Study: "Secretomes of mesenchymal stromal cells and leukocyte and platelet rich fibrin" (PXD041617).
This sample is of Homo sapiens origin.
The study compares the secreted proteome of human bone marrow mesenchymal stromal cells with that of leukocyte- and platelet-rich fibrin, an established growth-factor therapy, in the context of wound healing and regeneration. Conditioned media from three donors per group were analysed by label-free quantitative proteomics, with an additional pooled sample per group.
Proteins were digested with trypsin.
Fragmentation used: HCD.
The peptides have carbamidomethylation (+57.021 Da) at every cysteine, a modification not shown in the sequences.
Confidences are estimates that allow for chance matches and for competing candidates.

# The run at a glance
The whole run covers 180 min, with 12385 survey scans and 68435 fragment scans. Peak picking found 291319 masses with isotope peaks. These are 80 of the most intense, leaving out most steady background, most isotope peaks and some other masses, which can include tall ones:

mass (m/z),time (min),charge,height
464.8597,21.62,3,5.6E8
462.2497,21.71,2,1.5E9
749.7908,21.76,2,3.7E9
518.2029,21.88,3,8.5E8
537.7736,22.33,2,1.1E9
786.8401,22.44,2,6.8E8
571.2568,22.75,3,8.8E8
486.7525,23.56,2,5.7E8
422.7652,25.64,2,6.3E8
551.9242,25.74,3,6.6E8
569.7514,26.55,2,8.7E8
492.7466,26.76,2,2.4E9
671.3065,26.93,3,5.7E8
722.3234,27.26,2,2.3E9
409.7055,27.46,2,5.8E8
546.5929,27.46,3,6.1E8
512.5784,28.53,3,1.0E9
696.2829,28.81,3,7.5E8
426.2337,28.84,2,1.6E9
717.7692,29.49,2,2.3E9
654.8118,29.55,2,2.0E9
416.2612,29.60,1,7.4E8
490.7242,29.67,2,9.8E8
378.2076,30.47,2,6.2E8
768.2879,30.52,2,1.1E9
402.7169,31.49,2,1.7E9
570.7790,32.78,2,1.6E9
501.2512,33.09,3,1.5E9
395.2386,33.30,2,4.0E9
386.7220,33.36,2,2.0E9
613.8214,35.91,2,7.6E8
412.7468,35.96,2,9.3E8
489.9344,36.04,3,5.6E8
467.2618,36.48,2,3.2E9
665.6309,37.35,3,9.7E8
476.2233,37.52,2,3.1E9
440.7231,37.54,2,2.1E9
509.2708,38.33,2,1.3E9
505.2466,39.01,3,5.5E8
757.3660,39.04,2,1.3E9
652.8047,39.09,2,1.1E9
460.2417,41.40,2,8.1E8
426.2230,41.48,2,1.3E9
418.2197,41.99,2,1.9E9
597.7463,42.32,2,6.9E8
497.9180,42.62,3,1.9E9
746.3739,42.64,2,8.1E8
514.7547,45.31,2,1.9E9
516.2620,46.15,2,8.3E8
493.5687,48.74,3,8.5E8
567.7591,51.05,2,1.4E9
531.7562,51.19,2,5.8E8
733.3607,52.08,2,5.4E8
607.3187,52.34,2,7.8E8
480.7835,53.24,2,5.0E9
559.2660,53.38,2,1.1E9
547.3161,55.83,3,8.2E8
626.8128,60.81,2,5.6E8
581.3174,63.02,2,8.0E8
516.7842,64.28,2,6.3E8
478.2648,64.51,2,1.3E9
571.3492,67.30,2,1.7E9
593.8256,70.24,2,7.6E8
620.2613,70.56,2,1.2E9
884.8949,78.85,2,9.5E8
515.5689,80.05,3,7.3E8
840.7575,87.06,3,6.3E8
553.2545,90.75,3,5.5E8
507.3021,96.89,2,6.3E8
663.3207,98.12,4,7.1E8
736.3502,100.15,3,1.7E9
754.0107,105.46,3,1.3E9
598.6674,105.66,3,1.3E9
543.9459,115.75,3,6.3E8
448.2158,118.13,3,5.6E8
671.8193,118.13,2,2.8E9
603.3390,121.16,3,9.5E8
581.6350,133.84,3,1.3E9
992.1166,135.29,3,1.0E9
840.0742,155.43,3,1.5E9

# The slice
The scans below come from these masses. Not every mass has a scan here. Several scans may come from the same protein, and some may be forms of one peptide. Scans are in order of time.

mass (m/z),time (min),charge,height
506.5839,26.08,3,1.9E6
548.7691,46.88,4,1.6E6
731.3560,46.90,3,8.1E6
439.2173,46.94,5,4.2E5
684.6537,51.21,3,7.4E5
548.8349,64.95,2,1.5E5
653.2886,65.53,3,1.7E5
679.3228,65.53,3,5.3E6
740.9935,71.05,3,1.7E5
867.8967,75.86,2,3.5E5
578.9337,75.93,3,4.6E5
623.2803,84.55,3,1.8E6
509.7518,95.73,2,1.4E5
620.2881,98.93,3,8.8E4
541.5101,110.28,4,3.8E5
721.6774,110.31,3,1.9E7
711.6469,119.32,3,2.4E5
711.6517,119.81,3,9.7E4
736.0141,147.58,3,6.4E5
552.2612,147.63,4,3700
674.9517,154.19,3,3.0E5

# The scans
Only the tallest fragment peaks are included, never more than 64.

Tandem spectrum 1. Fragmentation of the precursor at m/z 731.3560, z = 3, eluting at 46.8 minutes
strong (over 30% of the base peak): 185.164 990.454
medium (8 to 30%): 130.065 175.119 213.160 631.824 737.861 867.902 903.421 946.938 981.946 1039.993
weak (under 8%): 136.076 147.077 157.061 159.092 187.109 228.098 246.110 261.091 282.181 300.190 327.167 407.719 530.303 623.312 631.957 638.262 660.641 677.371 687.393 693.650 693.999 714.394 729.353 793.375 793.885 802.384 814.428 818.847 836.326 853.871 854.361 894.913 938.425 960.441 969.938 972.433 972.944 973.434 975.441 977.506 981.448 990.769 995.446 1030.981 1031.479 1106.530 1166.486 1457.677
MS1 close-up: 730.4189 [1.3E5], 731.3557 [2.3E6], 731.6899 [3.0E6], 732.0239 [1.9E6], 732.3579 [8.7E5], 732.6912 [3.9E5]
Best candidate: IVSSAMEPDREYHFGQAVR
Estimated confidence: 99%
Competing matches: -
Peak identities:
imm Y: 136.076
y1: 175.119
a2: 185.164
int VS: 187.109
b2: 213.160
int SSA-H2O: 228.098
int SSA: 246.110
int ME: 261.091
b3-H2O: 282.181
b3: 300.190
y7++: 407.719
y5: 530.303
y10-NH3++: 623.312
y10++: 631.824
y17+++: 660.641
y6: 677.371
y12-NH3++: 729.353
y12++: 737.861
y13-H2O++: 793.375
y13++: 802.384
y7: 814.428
y14++: 867.902
y15-NH3++: 894.913
y15++: 903.421
y16-NH3++: 938.425
y16++: 946.938
y17-H2O++: 981.448
y17-NH3++: 981.946
y17++: 990.454
y18-H2O++: 1030.981
y18-NH3++: 1031.479
y18++: 1039.993
y9: 1106.530
y12-NH3: 1457.677

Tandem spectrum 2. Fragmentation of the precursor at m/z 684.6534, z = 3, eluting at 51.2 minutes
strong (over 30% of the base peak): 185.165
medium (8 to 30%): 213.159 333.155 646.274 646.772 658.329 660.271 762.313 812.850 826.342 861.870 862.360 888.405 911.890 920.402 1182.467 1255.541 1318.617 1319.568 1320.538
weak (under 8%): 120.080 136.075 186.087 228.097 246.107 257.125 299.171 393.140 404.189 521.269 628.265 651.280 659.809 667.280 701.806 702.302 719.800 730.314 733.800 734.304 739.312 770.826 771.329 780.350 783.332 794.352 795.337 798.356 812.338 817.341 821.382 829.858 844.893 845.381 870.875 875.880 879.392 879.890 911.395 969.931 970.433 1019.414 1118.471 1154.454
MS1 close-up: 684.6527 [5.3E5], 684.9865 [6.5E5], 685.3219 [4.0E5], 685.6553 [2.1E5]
Against scan 1, this peptide measures about 140.11 Da lighter. The peaks in common include scan 1's b2. Moved by the same mass, divided by the ion's charge: scan 1's y17++ to 920.402 (y16++ here), y18++ to 969.931 (y17++ here).
Best candidate: IVSSAM[+15.9949]EPDREYHFGQAV
Estimated confidence: 85%
Competing matches: -
Peak identities:
imm F: 120.080
imm Y: 136.075
a2: 185.165
b2: 213.159
int SSA-H2O: 228.097
int SSA: 246.107
int GQA: 257.125
y3-H2O: 299.171
int FGQ: 333.155
int SSAM[+15.9949]: 393.140
int FGQA: 404.189
y5: 521.269
y6: 658.329
y11++: 659.809
y7: 821.382
y16-CH4SO++: 888.405
y16-H2O++: 911.395
y16-NH3++: 911.890
y16++: 920.402
y17++: 969.931
y17++ isotope: 970.433
y11: 1318.617

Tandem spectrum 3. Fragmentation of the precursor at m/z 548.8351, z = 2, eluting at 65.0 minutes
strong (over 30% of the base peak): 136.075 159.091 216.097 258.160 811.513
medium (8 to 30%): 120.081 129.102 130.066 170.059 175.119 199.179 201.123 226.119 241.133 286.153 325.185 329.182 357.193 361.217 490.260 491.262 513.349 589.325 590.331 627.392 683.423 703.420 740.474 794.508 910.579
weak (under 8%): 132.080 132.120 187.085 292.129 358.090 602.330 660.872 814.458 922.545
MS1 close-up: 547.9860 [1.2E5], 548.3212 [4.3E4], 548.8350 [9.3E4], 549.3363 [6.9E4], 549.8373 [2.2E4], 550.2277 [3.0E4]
Best candidate: WVALNPLRK
Estimated confidence: 99%
Competing matches: -
Peak identities:
y1-H2O: 129.102
imm W: 159.091
a2: 258.160
b2: 286.153
int LNP: 325.185
b3: 357.193
y4: 513.349
y5: 627.392
y6: 740.474
y7: 811.513
y8: 910.579

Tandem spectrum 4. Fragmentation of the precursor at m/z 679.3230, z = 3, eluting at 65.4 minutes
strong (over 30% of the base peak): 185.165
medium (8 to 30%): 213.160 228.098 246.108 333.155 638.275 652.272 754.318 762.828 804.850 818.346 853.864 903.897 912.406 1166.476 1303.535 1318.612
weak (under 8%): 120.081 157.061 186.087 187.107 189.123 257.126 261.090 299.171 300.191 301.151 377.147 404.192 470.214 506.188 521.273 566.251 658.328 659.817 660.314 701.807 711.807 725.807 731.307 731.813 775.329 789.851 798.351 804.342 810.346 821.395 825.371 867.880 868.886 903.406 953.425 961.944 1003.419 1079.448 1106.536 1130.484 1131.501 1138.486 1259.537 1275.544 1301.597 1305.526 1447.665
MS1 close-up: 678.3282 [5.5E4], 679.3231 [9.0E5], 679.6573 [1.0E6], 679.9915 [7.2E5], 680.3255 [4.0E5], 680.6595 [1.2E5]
Compared with scan 2, this peptide measures about 15.99 Da lighter. Shared peaks include scan 2's b2, y5, y6, y7, y11 and y11++. Moved by the same mass, divided by the ion's charge: scan 2's y16++ to 912.406, y17++ to 961.944.
Best candidate: IVSSAMEPDREYHFGQAV
Estimated confidence: 99%
Competing matches: -
Peak identities:
imm F: 120.081
a2: 185.165
int GQ: 186.087
int VS: 187.107
y2: 189.123
b2: 213.160
int SSA-H2O: 228.098
int SSA: 246.108
int GQA: 257.126
int ME: 261.090
y3-H2O: 299.171
b3: 300.191
int FGQ: 333.155
int SSAM: 377.147
int FGQA: 404.192
int HFGQ: 470.214
y5: 521.273
y6: 658.328
y11++: 659.817
y11++ isotope: 660.314
y13++: 789.851
int PDREYH: 798.351
y7: 821.395
y14++: 825.371
y15++: 868.886
y16-H2O++: 903.406
y16-NH3++: 903.897
y16++: 912.406
y17-NH3++: 953.425
y17++: 961.944
y9: 1106.536
y11-NH3: 1301.597
y11: 1318.612
y12: 1447.665

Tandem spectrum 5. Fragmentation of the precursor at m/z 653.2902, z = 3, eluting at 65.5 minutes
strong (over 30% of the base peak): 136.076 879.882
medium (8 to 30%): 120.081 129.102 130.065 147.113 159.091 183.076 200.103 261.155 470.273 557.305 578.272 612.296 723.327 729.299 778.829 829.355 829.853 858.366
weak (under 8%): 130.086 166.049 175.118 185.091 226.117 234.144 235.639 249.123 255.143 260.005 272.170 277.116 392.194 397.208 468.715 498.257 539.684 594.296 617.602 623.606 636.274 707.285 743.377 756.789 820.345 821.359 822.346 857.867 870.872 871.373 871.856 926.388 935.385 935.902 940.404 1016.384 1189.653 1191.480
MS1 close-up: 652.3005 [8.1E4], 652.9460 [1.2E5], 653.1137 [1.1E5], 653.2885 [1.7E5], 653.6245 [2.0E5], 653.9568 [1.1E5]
Best candidate: AQTTVTCMENGWSPTPR plus a sodium ion in place of a proton (+21.982 Da), site not determined
Estimated confidence: 90%
Competing matches: -
Peak identities:
imm W: 159.091
y1: 175.118
b2-NH3: 183.076
int SP: 185.091
b2: 200.103
y4++: 235.639
y2-NH3: 255.143
y2: 272.170
y7-NH3++: 392.194
y4: 470.273
y5: 557.305
y12++: 729.299
y6: 743.377
y13++: 778.829
y14-H2O++: 820.345
y14++: 829.355
y14++ isotope: 829.853
y15-H2O++: 870.872
y15-NH3++: 871.373
y15++: 879.882
y16-NH3++: 935.385

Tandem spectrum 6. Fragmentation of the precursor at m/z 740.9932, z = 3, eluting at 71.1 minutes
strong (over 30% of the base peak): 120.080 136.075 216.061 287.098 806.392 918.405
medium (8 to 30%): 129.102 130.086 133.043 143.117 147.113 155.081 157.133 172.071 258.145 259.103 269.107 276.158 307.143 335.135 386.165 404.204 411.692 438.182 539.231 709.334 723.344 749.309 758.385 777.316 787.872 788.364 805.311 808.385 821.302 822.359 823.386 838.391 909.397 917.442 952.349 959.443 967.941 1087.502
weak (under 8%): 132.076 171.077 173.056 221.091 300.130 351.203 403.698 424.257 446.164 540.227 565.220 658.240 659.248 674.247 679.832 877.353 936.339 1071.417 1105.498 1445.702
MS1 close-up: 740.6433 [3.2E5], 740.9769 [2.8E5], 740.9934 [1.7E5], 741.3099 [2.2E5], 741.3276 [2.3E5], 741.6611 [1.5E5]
Best candidate: [+43.0058]-GDAVCTESGWRPLPSCEEK
Estimated confidence: 85%
Competing matches: -
Peak identities:
y1-H2O: 129.102
y1-NH3: 130.086
imm C(cam): 133.043
y1: 147.113
b2: 216.061
y2-H2O: 258.145
a3: 259.103
y2: 276.158
b3: 287.098
b4: 386.165
y4: 565.220
y11++: 679.832
y12++: 723.344
y6: 749.309
y13++: 787.872
y14++: 838.391
y15-H2O++: 909.397
y15++: 918.405
y8: 959.443
y16++: 967.941
y12: 1445.702

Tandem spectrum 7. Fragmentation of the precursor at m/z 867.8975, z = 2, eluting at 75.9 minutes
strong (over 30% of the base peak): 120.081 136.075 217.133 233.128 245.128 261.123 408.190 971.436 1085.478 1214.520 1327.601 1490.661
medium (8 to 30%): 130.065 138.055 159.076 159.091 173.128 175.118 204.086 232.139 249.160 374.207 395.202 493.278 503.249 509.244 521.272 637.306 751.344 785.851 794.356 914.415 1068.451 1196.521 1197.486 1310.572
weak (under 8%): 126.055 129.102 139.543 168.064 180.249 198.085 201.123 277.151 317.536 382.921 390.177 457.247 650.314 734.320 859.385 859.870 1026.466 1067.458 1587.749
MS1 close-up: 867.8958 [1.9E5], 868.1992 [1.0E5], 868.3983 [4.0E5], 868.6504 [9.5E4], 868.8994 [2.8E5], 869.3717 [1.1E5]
Best candidate: FPYLENGYNQNYGR
Estimated confidence: 99%
Competing matches: -
Peak identities:
imm F: 120.081
imm Y: 136.075
y1: 175.118
a2: 217.133
y2: 232.139
int PY-CO: 233.128
b2: 245.128
int PY: 261.123
int PYL: 374.207
b3-H2O: 390.177
y3: 395.202
b3: 408.190
a4: 493.278
int PYLE: 503.249
y4: 509.244
b4: 521.272
y5: 637.306
b5: 650.314
y6-NH3: 734.320
y6: 751.344
y13-NH3++: 785.851
y13++: 794.356
precursor-NH3++: 859.385
y7: 914.415
y8: 971.436
y9-NH3: 1068.451
y9: 1085.478
y10-H2O: 1196.521
y10-NH3: 1197.486
y10: 1214.520
y11-NH3: 1310.572
y11: 1327.601
y12: 1490.661

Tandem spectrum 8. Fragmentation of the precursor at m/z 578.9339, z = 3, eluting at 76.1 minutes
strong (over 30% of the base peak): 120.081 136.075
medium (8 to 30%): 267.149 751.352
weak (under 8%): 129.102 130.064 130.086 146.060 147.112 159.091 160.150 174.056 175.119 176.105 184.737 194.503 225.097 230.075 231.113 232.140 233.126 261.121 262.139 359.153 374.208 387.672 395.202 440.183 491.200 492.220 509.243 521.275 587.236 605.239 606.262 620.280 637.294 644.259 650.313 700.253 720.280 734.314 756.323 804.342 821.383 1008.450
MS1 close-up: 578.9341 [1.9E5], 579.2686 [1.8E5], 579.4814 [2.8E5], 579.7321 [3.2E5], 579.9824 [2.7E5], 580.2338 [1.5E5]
The same neutral mass as scan 7, in a different charge state and at about the same time. The peaks in common include that scan's b4, b5, y1, y2, y3, y4, y5 and y6.
Best candidate: FPYLENGYNQNYGR
Estimated confidence: 99%
Competing matches: -
Peak identities:
imm F: 120.081
imm Y: 136.075
y1: 175.119
y2: 232.140
int PY-CO: 233.126
int PY: 261.121
int PYL: 374.208
y3: 395.202
y4-NH3: 492.220
y4: 509.243
b4: 521.275
y5-NH3: 620.280
y5: 637.294
b5: 650.313
y6-NH3: 734.314
y6: 751.352
b7-NH3: 804.342
b7: 821.383

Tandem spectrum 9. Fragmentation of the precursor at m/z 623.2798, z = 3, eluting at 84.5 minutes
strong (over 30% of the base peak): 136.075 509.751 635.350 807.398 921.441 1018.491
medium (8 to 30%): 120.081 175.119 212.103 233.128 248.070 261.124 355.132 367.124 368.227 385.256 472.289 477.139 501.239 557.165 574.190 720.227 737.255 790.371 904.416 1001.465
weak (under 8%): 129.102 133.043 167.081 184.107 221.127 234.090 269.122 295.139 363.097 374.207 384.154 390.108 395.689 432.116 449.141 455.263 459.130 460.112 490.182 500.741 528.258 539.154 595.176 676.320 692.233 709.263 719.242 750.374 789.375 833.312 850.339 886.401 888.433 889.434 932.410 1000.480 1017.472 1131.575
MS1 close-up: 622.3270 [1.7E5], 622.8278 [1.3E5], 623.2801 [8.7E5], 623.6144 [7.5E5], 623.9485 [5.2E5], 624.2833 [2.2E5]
Best candidate: SCDNPYIPNGDYSPLR
Estimated confidence: 99%
Competing matches: -
Peak identities:
imm C(cam): 133.043
imm Y: 136.075
y1: 175.119
int NP-CO: 184.107
int NP: 212.103
int PY-CO: 233.128
b2: 248.070
int PY: 261.124
int PNG: 269.122
b3: 363.097
y3-NH3: 368.227
int PYI: 374.207
int PNGD: 384.154
y3: 385.256
int CDN: 390.108
y7-NH3++: 395.689
a4: 449.141
y4-NH3: 455.263
b4-H2O: 459.130
b4-NH3: 460.112
y4: 472.289
b4: 477.139
y9-H2O++: 500.741
y9-NH3++: 501.239
y9++: 509.751
b5-NH3: 557.165
b5: 574.190
y5: 635.350
a6: 709.263
b6-H2O: 719.242
b6-NH3: 720.227
b6: 737.255
y6: 750.374
y7-NH3: 790.371
y7: 807.398
b7-NH3: 833.312
b7: 850.339
y8-NH3: 904.416
y8: 921.441
y9-H2O: 1000.480
y9-NH3: 1001.465
y9: 1018.491
y10: 1131.575

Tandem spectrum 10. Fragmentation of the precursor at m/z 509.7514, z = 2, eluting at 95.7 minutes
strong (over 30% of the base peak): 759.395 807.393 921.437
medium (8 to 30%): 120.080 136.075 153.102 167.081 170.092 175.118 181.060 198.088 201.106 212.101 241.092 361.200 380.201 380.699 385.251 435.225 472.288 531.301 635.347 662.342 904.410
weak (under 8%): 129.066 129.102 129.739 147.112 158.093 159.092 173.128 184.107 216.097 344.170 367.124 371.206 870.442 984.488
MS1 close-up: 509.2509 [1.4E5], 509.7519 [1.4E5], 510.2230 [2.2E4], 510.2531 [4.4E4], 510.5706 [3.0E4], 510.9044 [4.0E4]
Relative to scan 9, the neutral mass is about 849.33 Da lighter. Recurring here: that scan's y1, y3, y4, y5, y7 and y8.
Best candidate: PNGDYSPLR
Estimated confidence: 99%
Competing matches: -
Peak identities:
imm Y: 136.075
y1-NH3: 158.093
y1: 175.118
a2: 184.107
b2: 212.101
b4-NH3: 367.124
y3: 385.251
y4: 472.288
y5: 635.347
y7: 807.393
y8-NH3: 904.410
y8: 921.437

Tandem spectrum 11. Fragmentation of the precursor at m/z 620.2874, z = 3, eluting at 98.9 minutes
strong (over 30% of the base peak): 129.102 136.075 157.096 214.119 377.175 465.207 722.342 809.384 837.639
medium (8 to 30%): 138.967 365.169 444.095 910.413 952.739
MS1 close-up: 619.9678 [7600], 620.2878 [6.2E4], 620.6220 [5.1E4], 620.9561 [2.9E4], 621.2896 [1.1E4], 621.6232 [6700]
Best candidate: [+43.0058]-LGYVTADGETSGSITCGK
Estimated confidence: 40%
Competing matches: -
Peak identities:
a1: 129.102
imm Y: 136.075
b1: 157.096
b2: 214.119
b3: 377.175
y4: 465.207
y7: 722.342
y8: 809.384
y9: 910.413

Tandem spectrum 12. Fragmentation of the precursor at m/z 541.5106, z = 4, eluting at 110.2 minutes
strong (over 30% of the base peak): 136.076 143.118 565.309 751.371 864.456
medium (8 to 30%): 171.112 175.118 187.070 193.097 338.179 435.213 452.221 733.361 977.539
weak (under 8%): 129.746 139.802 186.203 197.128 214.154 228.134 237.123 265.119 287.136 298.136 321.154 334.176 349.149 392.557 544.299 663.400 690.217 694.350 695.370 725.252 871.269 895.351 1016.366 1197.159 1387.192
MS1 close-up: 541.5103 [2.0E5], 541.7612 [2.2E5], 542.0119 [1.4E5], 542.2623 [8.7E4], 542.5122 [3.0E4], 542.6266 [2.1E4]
Best candidate: AVYTCNEGYQLLGEINYR
Estimated confidence: 99%
Competing matches: -
Peak identities:
imm Y: 136.076
a2: 143.118
b2: 171.112
y1: 175.118
int EG: 187.070
int IN: 228.134
int YT-CO: 237.123
int YT: 265.119
y2-NH3: 321.154
b3: 334.176
y2: 338.179
int GYQ: 349.149
y3: 452.221
y9-H2O++: 544.299
y4: 565.309
y5: 694.350
y6-H2O: 733.361
y6: 751.371
y7: 864.456
b8: 895.351
y8: 977.539

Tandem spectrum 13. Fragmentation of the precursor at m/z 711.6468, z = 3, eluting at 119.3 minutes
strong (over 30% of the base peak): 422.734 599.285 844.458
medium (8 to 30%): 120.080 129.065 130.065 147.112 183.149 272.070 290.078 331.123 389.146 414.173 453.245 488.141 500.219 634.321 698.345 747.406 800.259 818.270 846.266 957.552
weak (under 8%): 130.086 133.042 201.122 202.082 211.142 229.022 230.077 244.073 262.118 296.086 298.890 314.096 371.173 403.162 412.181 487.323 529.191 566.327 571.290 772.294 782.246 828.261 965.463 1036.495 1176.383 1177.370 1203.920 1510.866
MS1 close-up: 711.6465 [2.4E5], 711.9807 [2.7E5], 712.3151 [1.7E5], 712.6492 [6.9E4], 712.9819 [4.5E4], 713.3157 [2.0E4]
Best candidate: [-18.0106]-ECDTDGWTNDIPICEVVK
Estimated confidence: 25%
Competing matches: -
Peak identities:
y1-NH3: 130.086
imm C(cam): 133.042
y1: 147.112
int IP-CO: 183.149
int ND-CO: 202.082
int IP: 211.142
int ND: 230.077
a2: 244.073
b2: 272.070
int CE: 290.078
int TND: 331.123
int PIC: 371.173
int CEV: 389.146
int ICE: 403.162
y7++: 422.734
b4: 488.141
int PICE: 500.219
int PICEV: 599.285
y5: 634.321
y6: 747.406
a7: 818.270
b7-H2O: 828.261
y7: 844.458
b7: 846.266
y8: 957.552
b10: 1176.383

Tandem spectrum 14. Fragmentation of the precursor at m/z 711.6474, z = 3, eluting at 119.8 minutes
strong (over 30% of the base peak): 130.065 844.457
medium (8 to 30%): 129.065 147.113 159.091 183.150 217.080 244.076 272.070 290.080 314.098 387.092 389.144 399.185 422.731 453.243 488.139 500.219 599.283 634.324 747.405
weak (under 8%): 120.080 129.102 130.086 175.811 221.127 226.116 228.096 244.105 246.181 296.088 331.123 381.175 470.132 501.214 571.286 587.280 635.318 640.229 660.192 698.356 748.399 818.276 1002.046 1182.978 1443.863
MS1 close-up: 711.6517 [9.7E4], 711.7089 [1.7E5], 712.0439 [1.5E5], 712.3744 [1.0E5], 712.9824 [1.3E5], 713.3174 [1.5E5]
Best candidate: no reliable match

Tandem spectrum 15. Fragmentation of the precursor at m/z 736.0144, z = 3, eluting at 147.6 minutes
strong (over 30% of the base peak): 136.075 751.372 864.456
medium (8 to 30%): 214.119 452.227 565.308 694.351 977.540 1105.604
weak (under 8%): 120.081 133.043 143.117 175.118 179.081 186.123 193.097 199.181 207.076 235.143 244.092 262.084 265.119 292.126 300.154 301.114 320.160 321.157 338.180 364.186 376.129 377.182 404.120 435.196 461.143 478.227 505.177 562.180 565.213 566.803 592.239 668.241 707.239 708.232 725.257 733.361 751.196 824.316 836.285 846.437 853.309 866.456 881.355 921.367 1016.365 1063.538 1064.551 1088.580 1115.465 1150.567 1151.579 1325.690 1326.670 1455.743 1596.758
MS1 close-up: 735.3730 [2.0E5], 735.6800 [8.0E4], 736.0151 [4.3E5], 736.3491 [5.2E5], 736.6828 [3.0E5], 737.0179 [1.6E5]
Relative to scan 12, the neutral mass is about 43.01 Da heavier. Shared peaks include scan 12's y1, y2, y3, y4, y5, y6, y7 and y8. Moved by the same mass: that scan's b2 to 214.119, b3 to 377.182.
Best candidate: [+43.0058]-AVYTCNEGYQLLGEINYR
Estimated confidence: 85%
Competing matches: -
Peak identities:
imm C(cam): 133.043
imm Y: 136.075
y1: 175.118
a2: 186.123
b2: 214.119
int NE: 244.092
int TC: 262.084
int YT: 265.119
int YQ: 292.126
int LGE: 300.154
int NEG: 301.114
y2-NH3: 321.157
y2: 338.180
int VYT: 364.186
int TCN: 376.129
b3: 377.182
y3-NH3: 435.196
y3: 452.227
int CNEG: 461.143
b4: 478.227
y4: 565.308
y5: 694.351
y6-H2O: 733.361
y6: 751.372
y7-H2O: 846.437
y7: 864.456
b7: 881.355
y8: 977.540
y9-NH3: 1088.580
y9: 1105.604
y11: 1325.690

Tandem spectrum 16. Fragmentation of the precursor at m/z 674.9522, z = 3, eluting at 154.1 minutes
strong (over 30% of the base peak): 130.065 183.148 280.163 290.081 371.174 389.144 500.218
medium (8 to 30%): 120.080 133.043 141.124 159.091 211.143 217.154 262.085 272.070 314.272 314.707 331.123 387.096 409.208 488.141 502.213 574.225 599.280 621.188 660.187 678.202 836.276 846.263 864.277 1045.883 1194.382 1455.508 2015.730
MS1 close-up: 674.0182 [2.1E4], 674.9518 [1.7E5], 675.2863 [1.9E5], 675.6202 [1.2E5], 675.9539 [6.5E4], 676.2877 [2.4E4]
Best candidate: ECDTDGWTNDIPICEVV
Estimated confidence: 90%
Competing matches: -
Peak identities:
imm C(cam): 133.043
imm W: 159.091
y2: 217.154
a2: 262.085
b2-H2O: 272.070
b2: 290.081
int TND: 331.123
int PIC: 371.174
b3-H2O: 387.096
b4-H2O: 488.141
int PICE: 500.218
int PICEV: 599.280
b5: 621.188
b6-H2O: 660.187
b6: 678.202
b7-H2O: 846.263
b7: 864.277
b10: 1194.382

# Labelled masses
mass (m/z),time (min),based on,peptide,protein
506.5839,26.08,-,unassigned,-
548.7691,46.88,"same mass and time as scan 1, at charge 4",IVSSAMEPDREYHFGQAVR,CFH
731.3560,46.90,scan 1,IVSSAMEPDREYHFGQAVR,CFH
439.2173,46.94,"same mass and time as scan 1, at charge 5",IVSSAMEPDREYHFGQAVR,CFH
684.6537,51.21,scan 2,IVSSAM[+15.9949]EPDREYHFGQAV,CFH
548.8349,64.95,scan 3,WVALNPLRK,CFH
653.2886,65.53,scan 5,AQTTVTCMENGWSPTPR with a sodium ion in place of a proton (+21.982 Da) (unlocalised),CFH
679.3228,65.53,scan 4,IVSSAMEPDREYHFGQAV,CFH
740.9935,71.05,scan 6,[+43.0058]-GDAVCTESGWRPLPSCEEK,CFH
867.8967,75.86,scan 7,FPYLENGYNQNYGR,CFH (or a close relative)
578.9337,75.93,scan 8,FPYLENGYNQNYGR,CFH (or a close relative)
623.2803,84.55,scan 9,SCDNPYIPNGDYSPLR,CFH
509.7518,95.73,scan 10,PNGDYSPLR,CFH
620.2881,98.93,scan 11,[+43.0058]-LGYVTADGETSGSITCGK (only a guess),"CFH, if the peptide is right"
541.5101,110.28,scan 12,AVYTCNEGYQLLGEINYR,CFH
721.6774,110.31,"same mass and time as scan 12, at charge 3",AVYTCNEGYQLLGEINYR,CFH
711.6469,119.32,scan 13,[-18.0106]-ECDTDGWTNDIPICEVVK (only a guess),"CFH, if the peptide is right"
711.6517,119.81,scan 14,unassigned,-
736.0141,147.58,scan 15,[+43.0058]-AVYTCNEGYQLLGEINYR,CFH
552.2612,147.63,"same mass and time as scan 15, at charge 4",[+43.0058]-AVYTCNEGYQLLGEINYR,CFH
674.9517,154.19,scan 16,ECDTDGWTNDIPICEVV,CFH

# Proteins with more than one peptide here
- Scans 1, 2, 3, 4, 5, 6, 7, 8, 9, 10, 12, 15 and 16: 10 peptides of Complement factor H (CFH, P08603). These scans cover residues 71-79, 110-144, 157-175, 247-281, 391-404 and 425-441 of its 1231 residues. 1 of the peptides could also come from a close relative. Scans 11 and 13 may belong here too.